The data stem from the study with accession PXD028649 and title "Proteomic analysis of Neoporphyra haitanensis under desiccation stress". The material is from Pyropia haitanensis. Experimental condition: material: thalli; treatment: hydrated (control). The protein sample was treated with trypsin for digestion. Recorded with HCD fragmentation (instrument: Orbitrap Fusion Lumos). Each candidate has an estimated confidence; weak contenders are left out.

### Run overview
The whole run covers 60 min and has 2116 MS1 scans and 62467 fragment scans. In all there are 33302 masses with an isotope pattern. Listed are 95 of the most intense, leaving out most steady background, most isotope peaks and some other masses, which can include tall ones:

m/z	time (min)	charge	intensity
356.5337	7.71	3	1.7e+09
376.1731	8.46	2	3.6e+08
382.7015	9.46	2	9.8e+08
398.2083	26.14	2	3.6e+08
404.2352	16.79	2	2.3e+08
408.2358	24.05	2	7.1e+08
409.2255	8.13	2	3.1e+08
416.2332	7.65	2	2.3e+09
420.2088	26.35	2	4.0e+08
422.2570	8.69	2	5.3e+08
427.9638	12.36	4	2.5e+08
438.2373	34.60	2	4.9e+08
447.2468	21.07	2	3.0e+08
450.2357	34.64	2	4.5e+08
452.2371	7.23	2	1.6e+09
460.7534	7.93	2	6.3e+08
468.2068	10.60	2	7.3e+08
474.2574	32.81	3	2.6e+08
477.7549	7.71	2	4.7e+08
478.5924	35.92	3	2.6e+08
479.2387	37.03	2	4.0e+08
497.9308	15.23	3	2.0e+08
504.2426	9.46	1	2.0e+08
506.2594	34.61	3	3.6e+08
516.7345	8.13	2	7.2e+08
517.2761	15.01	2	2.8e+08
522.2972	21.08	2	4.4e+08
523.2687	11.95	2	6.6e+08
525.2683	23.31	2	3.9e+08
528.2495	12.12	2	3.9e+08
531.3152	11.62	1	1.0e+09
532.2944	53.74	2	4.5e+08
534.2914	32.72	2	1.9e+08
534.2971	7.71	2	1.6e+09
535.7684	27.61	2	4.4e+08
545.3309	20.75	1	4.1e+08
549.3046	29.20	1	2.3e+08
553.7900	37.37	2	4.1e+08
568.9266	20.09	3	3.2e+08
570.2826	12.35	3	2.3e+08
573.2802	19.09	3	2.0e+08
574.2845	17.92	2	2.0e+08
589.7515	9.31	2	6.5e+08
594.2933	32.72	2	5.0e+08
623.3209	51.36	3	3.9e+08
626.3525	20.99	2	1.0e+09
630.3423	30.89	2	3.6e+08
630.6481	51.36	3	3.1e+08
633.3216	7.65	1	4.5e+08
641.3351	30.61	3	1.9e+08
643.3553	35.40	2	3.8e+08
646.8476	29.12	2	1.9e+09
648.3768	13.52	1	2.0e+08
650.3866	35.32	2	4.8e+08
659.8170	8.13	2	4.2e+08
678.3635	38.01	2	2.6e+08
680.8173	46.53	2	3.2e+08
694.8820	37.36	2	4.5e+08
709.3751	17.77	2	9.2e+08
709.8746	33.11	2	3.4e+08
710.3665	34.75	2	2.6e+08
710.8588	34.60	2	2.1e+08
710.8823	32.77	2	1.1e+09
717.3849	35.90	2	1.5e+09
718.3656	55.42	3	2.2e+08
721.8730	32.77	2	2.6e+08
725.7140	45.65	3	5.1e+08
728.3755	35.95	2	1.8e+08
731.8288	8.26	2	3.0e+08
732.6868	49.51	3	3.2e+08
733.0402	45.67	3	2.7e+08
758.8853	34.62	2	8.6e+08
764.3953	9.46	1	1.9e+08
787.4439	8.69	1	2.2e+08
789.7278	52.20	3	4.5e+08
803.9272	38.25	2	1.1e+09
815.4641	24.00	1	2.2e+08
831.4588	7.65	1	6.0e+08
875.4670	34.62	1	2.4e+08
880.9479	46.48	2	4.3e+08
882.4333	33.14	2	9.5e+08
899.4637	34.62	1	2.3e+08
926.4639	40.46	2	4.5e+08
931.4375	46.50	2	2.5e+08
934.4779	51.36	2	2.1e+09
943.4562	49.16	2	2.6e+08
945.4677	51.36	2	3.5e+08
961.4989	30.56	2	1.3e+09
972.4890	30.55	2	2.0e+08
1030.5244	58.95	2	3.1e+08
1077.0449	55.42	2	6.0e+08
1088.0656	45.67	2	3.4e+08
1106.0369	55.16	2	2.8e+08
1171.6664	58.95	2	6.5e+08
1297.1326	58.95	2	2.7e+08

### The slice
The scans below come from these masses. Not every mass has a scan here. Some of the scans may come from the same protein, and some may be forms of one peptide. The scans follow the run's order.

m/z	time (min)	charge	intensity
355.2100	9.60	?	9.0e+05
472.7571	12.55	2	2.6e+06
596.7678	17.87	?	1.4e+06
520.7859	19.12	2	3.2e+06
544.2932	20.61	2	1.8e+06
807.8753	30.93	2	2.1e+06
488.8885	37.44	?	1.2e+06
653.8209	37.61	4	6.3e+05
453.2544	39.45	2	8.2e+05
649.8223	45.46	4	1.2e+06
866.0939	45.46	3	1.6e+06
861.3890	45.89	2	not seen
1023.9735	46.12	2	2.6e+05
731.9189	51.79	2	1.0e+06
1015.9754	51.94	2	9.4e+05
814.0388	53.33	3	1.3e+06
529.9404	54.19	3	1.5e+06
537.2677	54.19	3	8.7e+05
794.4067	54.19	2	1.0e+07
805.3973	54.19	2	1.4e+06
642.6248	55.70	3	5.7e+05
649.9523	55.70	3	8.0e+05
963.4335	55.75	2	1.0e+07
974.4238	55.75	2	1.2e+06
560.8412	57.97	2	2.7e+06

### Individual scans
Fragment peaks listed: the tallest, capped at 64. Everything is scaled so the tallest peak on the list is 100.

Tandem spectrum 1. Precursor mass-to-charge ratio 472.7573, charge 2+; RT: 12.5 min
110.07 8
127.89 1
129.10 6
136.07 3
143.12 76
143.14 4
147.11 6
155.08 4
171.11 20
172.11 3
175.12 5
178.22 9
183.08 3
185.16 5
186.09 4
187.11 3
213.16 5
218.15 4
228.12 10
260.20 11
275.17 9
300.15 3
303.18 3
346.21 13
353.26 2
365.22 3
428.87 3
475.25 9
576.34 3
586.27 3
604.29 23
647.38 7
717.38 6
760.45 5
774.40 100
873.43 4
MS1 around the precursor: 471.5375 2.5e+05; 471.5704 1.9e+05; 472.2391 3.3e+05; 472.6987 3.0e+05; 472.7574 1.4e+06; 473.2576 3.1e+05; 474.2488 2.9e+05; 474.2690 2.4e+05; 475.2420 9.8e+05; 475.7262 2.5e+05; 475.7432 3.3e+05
Proposed peptides: {"AVGLEEAGAK": "99%"}
Fragment annotation: y1-H2O+ at 129.10, a2+ at 143.12, y1+ at 147.11, b2+ at 171.11, y2+ at 218.15, y3+ at 275.17, int(GLE) at 300.15, y4+ at 346.21, y5+ at 475.25, y6+ at 604.29, y7+ at 717.38, y8+ at 774.40

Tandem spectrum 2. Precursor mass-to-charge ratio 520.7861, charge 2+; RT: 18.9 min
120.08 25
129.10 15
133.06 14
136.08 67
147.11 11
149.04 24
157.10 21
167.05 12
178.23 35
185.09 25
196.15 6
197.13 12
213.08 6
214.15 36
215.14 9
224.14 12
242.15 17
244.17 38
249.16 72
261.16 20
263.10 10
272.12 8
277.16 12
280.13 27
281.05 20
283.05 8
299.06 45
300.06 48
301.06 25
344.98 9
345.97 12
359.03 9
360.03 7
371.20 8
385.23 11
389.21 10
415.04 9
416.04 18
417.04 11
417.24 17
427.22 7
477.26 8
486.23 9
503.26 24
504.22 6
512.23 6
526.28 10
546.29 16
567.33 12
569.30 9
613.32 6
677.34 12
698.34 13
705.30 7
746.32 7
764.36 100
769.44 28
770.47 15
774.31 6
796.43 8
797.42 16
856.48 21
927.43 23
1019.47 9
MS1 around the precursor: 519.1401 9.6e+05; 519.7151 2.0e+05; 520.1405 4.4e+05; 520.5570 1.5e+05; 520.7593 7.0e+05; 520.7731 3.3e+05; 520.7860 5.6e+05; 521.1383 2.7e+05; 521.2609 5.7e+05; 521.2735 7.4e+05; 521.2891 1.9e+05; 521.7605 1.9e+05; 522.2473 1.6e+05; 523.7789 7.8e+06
Proposed peptides: {"SPSPDTIVPK": "99%"}
Fragment annotation: y1-H2O+ at 129.10, y1+ at 147.11, a2+ at 157.10, b2+ at 185.09, y2+ at 244.17, b3+ at 272.12, y7++ at 385.23, y9++ at 477.26, b7+ at 698.34, y7+ at 769.44, y8+ at 856.48

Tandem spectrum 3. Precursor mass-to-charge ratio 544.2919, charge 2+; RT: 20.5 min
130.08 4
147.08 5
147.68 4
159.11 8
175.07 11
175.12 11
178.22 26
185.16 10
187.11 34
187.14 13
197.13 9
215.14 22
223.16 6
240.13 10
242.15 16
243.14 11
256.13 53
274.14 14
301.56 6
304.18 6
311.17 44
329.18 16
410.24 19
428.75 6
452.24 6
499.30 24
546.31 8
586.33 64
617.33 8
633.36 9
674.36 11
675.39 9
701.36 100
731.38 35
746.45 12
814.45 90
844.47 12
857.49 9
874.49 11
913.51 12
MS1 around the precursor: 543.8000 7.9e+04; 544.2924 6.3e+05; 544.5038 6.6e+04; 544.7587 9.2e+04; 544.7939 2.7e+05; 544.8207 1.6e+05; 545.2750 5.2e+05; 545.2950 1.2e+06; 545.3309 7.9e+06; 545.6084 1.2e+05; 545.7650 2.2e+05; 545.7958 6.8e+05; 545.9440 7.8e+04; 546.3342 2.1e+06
Proposed peptides: {"SSVLDSPVGAR": "99%"}
Fragment annotation: a2+ at 147.08, int(SV-CO) at 159.11, b2+ at 175.07, y1+ at 175.12, int(SV) at 187.11, int(PV) at 197.13, b3-H2O+ at 256.13, b3+ at 274.14, y5+ at 499.30, y6+ at 586.33, y7+ at 701.36, y8+ at 814.45, y9+ at 913.51

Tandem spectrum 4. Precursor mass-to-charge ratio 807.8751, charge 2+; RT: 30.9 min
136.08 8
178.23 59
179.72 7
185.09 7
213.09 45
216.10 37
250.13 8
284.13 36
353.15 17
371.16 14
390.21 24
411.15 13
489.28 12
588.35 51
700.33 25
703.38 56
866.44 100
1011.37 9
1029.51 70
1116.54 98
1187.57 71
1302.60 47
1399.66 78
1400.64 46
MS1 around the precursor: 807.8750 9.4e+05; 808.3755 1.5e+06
Proposed peptides: {"TNPDASYYDVVSGAR": "99%"}
Fragment annotation: immonium Y at 136.08, int(PD) at 213.09, b2+ at 216.10, int(PDA) at 284.13, y4+ at 390.21, b4-NH3+ at 411.15, y5+ at 489.28, y6+ at 588.35, y13++ at 700.33, y7+ at 703.38, y8+ at 866.44, y9+ at 1029.51, y10+ at 1116.54, y11+ at 1187.57, y12+ at 1302.60, y13+ at 1399.66

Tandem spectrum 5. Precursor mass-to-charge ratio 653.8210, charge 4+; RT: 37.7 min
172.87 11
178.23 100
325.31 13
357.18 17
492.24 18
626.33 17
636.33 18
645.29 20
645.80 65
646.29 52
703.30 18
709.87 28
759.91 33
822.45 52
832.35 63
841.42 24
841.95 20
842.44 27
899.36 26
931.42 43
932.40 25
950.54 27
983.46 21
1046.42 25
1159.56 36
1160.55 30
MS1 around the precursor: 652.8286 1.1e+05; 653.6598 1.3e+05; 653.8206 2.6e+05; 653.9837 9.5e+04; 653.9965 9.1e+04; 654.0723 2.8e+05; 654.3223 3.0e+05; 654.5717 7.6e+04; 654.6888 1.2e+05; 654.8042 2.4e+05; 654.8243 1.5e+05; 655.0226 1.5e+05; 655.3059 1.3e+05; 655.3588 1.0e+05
Proposed peptides: {"KGDGTEDEVYTASTHAPM[Oxidation]VYLLAK": "60%"}
Fragment annotation: b7+ at 703.30, y14++ at 759.91, b8+ at 832.35, b9+ at 931.42, y8+ at 950.54

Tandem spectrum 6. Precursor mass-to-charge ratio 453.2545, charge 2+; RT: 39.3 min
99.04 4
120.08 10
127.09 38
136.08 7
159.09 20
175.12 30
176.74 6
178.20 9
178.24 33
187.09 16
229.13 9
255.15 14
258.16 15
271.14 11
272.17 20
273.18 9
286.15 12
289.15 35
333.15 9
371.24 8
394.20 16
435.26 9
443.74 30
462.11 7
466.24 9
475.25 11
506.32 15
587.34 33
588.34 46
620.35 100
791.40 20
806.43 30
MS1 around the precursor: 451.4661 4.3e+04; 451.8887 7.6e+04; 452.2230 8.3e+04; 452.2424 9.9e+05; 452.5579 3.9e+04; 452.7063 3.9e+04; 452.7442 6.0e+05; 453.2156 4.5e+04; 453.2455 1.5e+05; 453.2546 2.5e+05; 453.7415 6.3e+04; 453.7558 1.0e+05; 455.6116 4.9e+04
Proposed peptides: {"VWNAFIR": "75%"}
Fragment annotation: immonium F at 120.08, immonium W at 159.09, y1+ at 175.12, a2+ at 258.16, b2+ at 286.15, int(NAF) at 333.15, y5+ at 620.35, y6+ at 806.43

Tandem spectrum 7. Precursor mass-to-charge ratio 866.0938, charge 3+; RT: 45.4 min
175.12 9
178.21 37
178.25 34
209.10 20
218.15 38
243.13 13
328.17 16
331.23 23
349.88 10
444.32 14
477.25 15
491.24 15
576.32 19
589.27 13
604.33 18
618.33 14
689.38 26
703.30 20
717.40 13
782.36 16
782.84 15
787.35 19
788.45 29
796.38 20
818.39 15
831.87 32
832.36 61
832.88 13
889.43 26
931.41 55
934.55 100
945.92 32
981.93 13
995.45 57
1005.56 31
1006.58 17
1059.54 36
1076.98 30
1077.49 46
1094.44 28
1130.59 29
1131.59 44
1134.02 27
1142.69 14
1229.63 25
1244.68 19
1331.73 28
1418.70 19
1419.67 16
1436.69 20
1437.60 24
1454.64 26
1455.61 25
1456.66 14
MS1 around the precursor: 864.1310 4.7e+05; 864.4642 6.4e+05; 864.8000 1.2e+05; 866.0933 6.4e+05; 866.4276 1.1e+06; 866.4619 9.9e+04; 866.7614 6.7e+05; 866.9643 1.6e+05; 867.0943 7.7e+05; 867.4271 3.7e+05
Proposed peptides: {"KGDGTEDEVYTASTHAPMVYLLAK": "90%"}
Fragment annotation: y2+ at 218.15, int(PMV) at 328.17, y3+ at 331.23, y4+ at 444.32, int(PMVY) at 491.24, b11-H2O++ at 589.27, int(PMVYLL) at 717.40, b15-H2O++ at 787.35, b16++ at 831.87, b9+ at 931.41, y8+ at 934.55, b18++ at 945.92, b19++ at 995.45, y9+ at 1005.56, b20++ at 1076.98, b20++ isotope at 1077.49, b10+ at 1094.44, b14-NH3+ at 1437.60, b14+ at 1454.64

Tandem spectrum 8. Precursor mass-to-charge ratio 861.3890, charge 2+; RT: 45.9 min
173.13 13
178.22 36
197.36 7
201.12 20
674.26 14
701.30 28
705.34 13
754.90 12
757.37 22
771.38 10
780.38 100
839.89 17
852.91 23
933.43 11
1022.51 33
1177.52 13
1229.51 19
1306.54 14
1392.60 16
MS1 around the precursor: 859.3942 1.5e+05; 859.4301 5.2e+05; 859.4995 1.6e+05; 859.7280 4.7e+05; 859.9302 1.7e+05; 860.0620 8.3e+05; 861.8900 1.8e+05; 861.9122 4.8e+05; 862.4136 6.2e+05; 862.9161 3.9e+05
Proposed peptides: {"SLSGAEDELDGFYYR": "90%"}
Fragment annotation: a2+ at 173.13, b2+ at 201.12, y5+ at 705.34, y7+ at 933.43, y9+ at 1177.52, y10+ at 1306.54

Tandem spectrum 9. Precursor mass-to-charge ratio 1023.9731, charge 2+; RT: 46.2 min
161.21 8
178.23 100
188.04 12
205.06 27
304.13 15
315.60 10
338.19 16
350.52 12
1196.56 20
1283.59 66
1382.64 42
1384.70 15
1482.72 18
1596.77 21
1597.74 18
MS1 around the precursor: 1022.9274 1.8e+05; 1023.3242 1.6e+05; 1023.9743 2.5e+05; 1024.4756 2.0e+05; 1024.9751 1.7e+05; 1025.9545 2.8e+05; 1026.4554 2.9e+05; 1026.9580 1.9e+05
Proposed peptides: {"GM[Oxidation]VFDVVSGEEITEAEYR": "90%"}
Fragment annotation: b2+ at 205.06, b3+ at 304.13, y2+ at 338.19, y10+ at 1196.56, y11+ at 1283.59, y12+ at 1382.64, y14+ at 1596.77

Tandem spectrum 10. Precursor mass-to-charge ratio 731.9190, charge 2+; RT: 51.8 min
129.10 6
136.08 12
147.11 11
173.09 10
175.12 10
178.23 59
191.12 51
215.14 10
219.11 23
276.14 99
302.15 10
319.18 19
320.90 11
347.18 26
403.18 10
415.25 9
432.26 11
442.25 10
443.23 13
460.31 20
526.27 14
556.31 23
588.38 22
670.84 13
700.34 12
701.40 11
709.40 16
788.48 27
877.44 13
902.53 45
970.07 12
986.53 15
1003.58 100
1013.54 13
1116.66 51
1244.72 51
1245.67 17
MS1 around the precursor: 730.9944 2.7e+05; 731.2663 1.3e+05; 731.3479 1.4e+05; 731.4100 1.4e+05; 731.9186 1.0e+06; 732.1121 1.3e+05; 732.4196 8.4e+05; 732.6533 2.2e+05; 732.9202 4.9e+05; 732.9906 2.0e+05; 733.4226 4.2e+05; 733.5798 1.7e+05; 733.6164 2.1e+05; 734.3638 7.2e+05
Proposed peptides: {"AFGALTNSIQTVLK": "99%"}
Fragment annotation: y1-H2O+ at 129.10, y1+ at 147.11, a2+ at 191.12, int(LT) at 215.14, b2+ at 219.11, b3+ at 276.14, a4+ at 319.18, b4+ at 347.18, b5-H2O+ at 442.25, int(NSIQ) at 443.23, y4+ at 460.31, y5+ at 588.38, y7+ at 788.48, y8+ at 902.53, y9+ at 1003.58, y10+ at 1116.66, y12+ at 1244.72

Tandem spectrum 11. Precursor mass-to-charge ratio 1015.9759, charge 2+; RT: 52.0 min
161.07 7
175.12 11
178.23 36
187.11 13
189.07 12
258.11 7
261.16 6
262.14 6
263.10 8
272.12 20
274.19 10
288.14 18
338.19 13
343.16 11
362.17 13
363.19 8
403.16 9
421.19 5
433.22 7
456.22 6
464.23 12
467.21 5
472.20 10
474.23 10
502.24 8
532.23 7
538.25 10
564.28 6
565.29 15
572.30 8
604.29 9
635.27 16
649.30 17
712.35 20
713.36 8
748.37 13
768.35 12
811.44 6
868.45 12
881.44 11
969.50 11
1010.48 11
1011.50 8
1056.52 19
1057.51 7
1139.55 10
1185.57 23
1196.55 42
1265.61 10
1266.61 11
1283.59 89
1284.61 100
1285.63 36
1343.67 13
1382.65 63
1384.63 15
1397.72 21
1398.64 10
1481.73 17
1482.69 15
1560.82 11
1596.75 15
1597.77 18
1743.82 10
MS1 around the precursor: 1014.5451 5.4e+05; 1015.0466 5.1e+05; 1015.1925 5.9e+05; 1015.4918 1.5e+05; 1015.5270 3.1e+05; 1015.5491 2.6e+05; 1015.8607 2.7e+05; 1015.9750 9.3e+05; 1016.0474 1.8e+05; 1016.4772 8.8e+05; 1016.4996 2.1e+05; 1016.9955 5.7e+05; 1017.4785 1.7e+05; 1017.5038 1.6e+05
Compared with scan 9, this peptide measures about 15.99 Da lighter. The peaks in common include scan 9's y2+, y10+, y11+, y12+ and y14+. Moved by the same mass: that scan's b2+ to 189.07, b3+ to 288.14.
Proposed peptides: {"GMVFDVVSGEEITEAEYR": "99%"}
Fragment annotation: a2+ at 161.07, y1+ at 175.12, b2+ at 189.07, b3+ at 288.14, y2+ at 338.19, int(VFD) at 362.17, b5-H2O+ at 532.23, b6+ at 649.30, b7+ at 748.37, y6+ at 768.35, y7+ at 881.44, y8+ at 1010.48, y10+ at 1196.55, y11+ at 1283.59, y12+ at 1382.65, y13+ at 1481.73, y14+ at 1596.75, y15+ at 1743.82
Looks chimeric with: DVGAEYIVESTGVFTTTDK/2 at m/z 1016.49, with y2+ at 262.14, b3+ at 272.12, b4+ at 343.16, y3+ at 363.19, b5+ at 472.20, y5+ at 565.29, b6+ at 635.27, y6+ at 712.35, y10+ at 1056.52, y11+ at 1185.57, y13+ at 1397.72

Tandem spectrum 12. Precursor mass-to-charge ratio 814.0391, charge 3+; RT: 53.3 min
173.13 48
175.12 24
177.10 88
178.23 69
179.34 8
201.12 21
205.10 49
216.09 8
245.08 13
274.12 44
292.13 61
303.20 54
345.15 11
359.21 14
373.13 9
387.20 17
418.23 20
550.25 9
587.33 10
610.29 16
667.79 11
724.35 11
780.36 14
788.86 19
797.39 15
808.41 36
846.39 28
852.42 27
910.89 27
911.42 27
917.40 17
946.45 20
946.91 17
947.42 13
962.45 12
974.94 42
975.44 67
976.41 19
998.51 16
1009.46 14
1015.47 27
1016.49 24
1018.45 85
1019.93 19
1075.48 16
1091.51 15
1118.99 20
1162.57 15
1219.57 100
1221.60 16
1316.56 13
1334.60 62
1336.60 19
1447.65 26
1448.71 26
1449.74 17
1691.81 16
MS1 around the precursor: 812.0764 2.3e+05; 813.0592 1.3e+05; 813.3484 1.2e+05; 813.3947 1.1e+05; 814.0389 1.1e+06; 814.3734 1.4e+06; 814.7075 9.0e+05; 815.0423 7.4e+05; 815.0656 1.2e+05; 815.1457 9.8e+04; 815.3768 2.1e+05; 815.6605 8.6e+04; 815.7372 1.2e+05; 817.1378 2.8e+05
Proposed peptides: {"GFSLSGAEDELDGFYYRDDGVK": "99%"}
Fragment annotation: int(SL-CO) at 173.13, a2+ at 177.10, int(SL) at 201.12, b2+ at 205.10, int(ED) at 245.08, b3-H2O+ at 274.12, b3+ at 292.13, y3+ at 303.20, int(GAED) at 373.13, b4-H2O+ at 387.20, y4+ at 418.23, y10++ at 610.29, y11++ at 667.79, y12++ at 724.35, y13-NH3++ at 780.36, y13++ at 788.86, y14++ at 846.39, y7+ at 852.42, y15++ at 910.89, y17++ at 974.94, y17++ isotope at 975.44, y8+ at 1015.47, y18++ at 1018.45, y9+ at 1162.57, y10+ at 1219.57, y11+ at 1334.60

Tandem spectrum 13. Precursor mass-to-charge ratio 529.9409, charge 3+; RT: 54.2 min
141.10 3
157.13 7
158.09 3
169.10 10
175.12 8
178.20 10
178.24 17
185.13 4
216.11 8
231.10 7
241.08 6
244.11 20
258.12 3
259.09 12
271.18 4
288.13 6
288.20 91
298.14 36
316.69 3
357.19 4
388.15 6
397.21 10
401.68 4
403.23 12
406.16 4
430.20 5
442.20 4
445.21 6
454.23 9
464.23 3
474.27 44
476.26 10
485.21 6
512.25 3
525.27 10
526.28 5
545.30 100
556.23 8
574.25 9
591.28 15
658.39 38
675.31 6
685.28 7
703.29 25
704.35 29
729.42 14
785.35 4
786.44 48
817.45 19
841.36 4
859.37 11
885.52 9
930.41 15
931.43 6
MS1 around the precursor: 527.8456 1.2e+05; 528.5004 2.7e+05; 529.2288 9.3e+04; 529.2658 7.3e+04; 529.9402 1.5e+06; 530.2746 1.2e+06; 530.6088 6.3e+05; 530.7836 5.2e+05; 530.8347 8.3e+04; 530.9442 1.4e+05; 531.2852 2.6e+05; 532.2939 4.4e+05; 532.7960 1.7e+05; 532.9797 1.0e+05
Proposed peptides: {"EEFPAEVGALAADLR": "99%"}
Fragment annotation: int(PA-CO) at 141.10, int(AL-CO) at 157.13, y1-NH3+ at 158.09, int(PA) at 169.10, y1+ at 175.12, int(AL) at 185.13, a2+ at 231.10, b2-H2O+ at 241.08, b2+ at 259.09, y2-NH3+ at 271.18, y2+ at 288.20, int(PAE) at 298.14, b3-H2O+ at 388.15, int(PAEV) at 397.21, y3+ at 403.23, b3+ at 406.16, int(EFPA) at 445.21, int(PAEVG) at 454.23, y4+ at 474.27, b4-H2O+ at 485.21, int(PAEVGA) at 525.27, y5+ at 545.30, b5-H2O+ at 556.23, b5+ at 574.25, y6+ at 658.39, b6-H2O+ at 685.28, b6+ at 703.29, y7+ at 729.42, y8+ at 786.44, b8-H2O+ at 841.36, b8+ at 859.37, y9+ at 885.52, b9+ at 930.41
Looks chimeric with: GWLLDGFPR/2 at m/z 530.78, with b2+ at 244.11, b3+ at 357.19, y4+ at 476.26, y5+ at 591.28, y7+ at 817.45

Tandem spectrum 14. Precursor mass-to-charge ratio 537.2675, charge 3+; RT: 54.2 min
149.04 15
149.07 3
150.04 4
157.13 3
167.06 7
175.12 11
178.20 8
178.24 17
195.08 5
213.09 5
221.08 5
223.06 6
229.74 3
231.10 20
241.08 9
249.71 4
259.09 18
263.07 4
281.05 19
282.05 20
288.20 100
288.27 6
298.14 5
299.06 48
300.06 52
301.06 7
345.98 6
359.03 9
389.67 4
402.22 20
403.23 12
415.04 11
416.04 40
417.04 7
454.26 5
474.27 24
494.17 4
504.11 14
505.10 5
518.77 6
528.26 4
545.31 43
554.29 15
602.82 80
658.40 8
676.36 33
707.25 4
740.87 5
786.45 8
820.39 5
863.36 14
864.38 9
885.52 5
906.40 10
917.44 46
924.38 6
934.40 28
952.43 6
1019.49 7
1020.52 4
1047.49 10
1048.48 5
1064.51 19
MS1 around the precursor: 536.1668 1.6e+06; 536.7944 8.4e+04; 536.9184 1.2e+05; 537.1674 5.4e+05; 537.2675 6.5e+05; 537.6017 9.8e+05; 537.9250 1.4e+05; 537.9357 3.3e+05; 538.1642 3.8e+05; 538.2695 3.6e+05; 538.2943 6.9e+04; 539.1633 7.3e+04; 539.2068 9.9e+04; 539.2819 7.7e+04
Relative to scan 13, the neutral mass is about 21.98 Da heavier. Shared peaks include scan 13's y1+, y2+, y3+, y4+, y5+, y6+, y8+ and y9+.
Proposed peptides: {"EEFPAEVGALAADLR + a sodium ion in place of a proton (+21.982 Da) (site open)": "90%"}
Fragment annotation: y1+ at 175.12, a2+ at 231.10, b2-H2O+ at 241.08, b2+ at 259.09, y2+ at 288.20, y12+++ at 402.22, y3+ at 403.23, y4+ at 474.27, y10++ at 518.77, y5+ at 545.31, y11++ at 554.29, y12++ at 602.82, y6+ at 658.40, y13++ at 676.36, y14++ at 740.87, y8+ at 786.45, b8-H2O+ at 863.36, y9+ at 885.52, b9-H2O+ at 934.40, b10-H2O+ at 1047.49

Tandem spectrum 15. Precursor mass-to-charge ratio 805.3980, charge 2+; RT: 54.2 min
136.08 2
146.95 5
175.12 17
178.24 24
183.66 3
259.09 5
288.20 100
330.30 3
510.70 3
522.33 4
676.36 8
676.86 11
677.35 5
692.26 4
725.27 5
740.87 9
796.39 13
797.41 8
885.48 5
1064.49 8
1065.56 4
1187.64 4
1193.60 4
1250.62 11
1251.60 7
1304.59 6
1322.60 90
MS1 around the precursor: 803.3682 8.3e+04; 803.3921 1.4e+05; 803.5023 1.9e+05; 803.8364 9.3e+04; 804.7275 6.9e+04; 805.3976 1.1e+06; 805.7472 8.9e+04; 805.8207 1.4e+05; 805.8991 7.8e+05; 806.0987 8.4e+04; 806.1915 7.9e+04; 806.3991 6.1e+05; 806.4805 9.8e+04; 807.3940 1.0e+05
The same neutral mass and time as scan 14, whose b2+, y2+, y13++ and y14++ recur. So it is probably the same peptide, although on its own this scan gives no match.
Proposed peptides: unknown

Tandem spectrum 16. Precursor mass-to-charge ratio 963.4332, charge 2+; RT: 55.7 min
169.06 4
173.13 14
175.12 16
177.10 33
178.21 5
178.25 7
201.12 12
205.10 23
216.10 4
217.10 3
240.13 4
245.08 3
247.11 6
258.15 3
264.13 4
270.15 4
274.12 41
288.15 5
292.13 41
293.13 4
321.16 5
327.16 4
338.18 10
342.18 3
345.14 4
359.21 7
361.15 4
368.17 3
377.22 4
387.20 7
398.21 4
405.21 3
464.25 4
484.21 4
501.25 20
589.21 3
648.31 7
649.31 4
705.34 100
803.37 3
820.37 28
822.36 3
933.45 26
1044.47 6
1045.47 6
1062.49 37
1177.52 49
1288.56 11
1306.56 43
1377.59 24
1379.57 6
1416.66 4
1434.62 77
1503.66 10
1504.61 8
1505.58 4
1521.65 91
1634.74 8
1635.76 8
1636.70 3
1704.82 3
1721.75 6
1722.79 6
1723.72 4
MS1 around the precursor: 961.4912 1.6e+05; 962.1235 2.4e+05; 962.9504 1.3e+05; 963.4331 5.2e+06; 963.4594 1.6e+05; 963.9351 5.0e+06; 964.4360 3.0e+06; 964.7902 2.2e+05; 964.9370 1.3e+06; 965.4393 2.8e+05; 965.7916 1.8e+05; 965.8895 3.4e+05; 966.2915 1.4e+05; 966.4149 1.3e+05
Against scan 8, this peptide measures about 204.09 Da heavier. The peaks in common include scan 8's y5+, y7+, y9+ and y10+. Shifted by that mass: scan 8's b2+ to 405.21 (b4+ here).
Proposed peptides: {"GFSLSGAEDELDGFYYR": "99%"}
Fragment annotation: int(SL-CO) at 173.13, y1+ at 175.12, a2+ at 177.10, int(SL) at 201.12, b2+ at 205.10, int(SGA) at 216.10, int(LSG-H2O) at 240.13, int(ED) at 245.08, int(LSG) at 258.15, a3+ at 264.13, b3-H2O+ at 274.12, int(SLS) at 288.15, b3+ at 292.13, y2-NH3+ at 321.16, y2+ at 338.18, int(SGAE) at 345.14, a4+ at 377.22, b4-H2O+ at 387.20, b4+ at 405.21, y3+ at 501.25, y4+ at 648.31, y5+ at 705.34, y6+ at 820.37, y7+ at 933.45, y8-H2O+ at 1044.47, y8-NH3+ at 1045.47, y8+ at 1062.49, y9+ at 1177.52, y10-H2O+ at 1288.56, y10+ at 1306.56, y11+ at 1377.59, y12+ at 1434.62, y13-H2O+ at 1503.66, y13-NH3+ at 1504.61, y13+ at 1521.65, y14+ at 1634.74, y15+ at 1721.75

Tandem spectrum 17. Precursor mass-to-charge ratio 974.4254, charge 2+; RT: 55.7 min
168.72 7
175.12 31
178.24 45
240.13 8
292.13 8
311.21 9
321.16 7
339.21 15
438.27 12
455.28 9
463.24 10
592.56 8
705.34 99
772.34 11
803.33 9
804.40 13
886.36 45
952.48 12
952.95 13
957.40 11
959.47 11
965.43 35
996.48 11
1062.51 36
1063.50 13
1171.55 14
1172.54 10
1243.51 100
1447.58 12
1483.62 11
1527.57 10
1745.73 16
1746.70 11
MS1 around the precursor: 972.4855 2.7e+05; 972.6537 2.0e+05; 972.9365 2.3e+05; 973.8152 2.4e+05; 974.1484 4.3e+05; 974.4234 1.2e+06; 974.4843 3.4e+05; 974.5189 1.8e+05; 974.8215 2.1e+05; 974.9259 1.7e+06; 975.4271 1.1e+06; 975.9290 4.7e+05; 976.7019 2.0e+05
Proposed peptides: not identified

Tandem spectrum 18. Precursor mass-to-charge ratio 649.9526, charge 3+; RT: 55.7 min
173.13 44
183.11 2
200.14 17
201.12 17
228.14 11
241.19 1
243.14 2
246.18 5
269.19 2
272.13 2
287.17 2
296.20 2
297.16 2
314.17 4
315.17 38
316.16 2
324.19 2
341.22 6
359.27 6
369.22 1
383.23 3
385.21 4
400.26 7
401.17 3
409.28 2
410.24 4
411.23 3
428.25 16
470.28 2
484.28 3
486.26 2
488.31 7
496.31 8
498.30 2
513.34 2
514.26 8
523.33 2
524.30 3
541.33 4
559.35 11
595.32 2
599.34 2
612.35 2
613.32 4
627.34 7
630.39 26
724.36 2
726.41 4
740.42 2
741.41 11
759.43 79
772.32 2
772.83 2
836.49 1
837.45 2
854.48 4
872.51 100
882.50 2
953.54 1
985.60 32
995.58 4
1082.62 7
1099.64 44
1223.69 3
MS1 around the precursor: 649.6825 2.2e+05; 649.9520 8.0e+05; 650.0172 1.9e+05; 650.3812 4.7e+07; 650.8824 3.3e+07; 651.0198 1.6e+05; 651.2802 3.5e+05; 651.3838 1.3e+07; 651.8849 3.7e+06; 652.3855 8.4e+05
Proposed peptides: {"GFSLSGAEDELDGFYYR and a sodium ion in place of a proton (+21.982 Da), position not fixed by the fragments": "40%"}
Fragment annotation: y13++ at 772.32, y13++ isotope at 772.83

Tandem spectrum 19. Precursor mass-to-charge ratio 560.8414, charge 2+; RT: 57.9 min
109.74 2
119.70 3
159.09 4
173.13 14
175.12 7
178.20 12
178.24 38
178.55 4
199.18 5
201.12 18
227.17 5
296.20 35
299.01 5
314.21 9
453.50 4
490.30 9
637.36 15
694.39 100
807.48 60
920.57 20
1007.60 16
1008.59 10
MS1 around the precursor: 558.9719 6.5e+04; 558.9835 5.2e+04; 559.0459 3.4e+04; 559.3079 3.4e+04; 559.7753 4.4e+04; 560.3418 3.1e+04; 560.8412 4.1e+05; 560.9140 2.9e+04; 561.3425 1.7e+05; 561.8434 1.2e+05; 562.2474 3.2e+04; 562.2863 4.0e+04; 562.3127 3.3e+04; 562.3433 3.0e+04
Proposed peptides: {"LSLLGFTLTR": "99%"}
Fragment annotation: a2+ at 173.13, y1+ at 175.12, b2+ at 201.12, b3-H2O+ at 296.20, b3+ at 314.21, y4+ at 490.30, y5+ at 637.36, y6+ at 694.39, y7+ at 807.48, y8+ at 920.57, y9+ at 1007.60

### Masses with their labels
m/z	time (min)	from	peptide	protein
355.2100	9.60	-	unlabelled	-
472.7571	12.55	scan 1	AVGLEEAGAK	Uncharacterized protein (A0ACC3CDZ8)
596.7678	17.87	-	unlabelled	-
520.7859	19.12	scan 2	SPSPDTIVPK	Uncharacterized protein (A0ACC3CDZ8)
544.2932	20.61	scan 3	SSVLDSPVGAR	lox
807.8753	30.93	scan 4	TNPDASYYDVVSGAR	Caspase-like protein (A0A0Y0ITA6)
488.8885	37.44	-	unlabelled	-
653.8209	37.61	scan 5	KGDGTEDEVYTASTHAPM[Oxidation]VYLLAK (uncertain)	lox, if the peptide is right
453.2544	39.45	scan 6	VWNAFIR (uncertain)	lox, if the peptide is right
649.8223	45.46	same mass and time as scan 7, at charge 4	KGDGTEDEVYTASTHAPMVYLLAK	lox
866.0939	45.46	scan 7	KGDGTEDEVYTASTHAPMVYLLAK	lox
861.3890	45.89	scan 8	SLSGAEDELDGFYYR	lox
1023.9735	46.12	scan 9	GM[Oxidation]VFDVVSGEEITEAEYR	Uncharacterized protein (A0ACC3CDZ8)
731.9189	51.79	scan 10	AFGALTNSIQTVLK	Caspase-like protein (A0A0Y0ITA6)
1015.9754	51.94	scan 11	GMVFDVVSGEEITEAEYR	Uncharacterized protein (A0ACC3CDZ8)
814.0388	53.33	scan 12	GFSLSGAEDELDGFYYRDDGVK	lox
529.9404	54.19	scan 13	EEFPAEVGALAADLR	lox
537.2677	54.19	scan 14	EEFPAEVGALAADLR plus a sodium ion in place of a proton (+21.982 Da), site not determined	lox
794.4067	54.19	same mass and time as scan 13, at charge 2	EEFPAEVGALAADLR	lox
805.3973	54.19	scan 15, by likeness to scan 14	EEFPAEVGALAADLR with a sodium ion in place of a proton (+21.982 Da); the site is not settled	lox
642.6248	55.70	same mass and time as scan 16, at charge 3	GFSLSGAEDELDGFYYR	lox
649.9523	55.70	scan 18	GFSLSGAEDELDGFYYR with a sodium ion in place of a proton (+21.982 Da); the site is not settled (only a guess)	lox, if the peptide is right
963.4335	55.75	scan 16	GFSLSGAEDELDGFYYR	lox
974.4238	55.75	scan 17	unlabelled	-
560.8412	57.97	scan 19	LSLLGFTLTR	lox

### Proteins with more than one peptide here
- Scans 1, 2, 9 and 11: 3 peptides of Uncharacterized protein (I4F81_010684, A0ACC3CDZ8, Pyropia yezoensis). These scans cover residues 231-240, 246-255 and 409-426 of its 549 residues.
- Scans 3, 7, 8, 12, 13, 14, 16 and 19: 7 peptides of Lipoxygenase (lox, J7JU42, Pyropia haitanensis). These scans cover residues 506-516, 534-567, 675-696 and 849-863 of its 898 residues. Scans 5, 6 and 18 may belong here too.
- Scans 4 and 10: 2 peptides of Caspase-like protein (A0A0Y0ITA6, Pyropia haitanensis). These scans cover residues 388-416 of its 443 residues.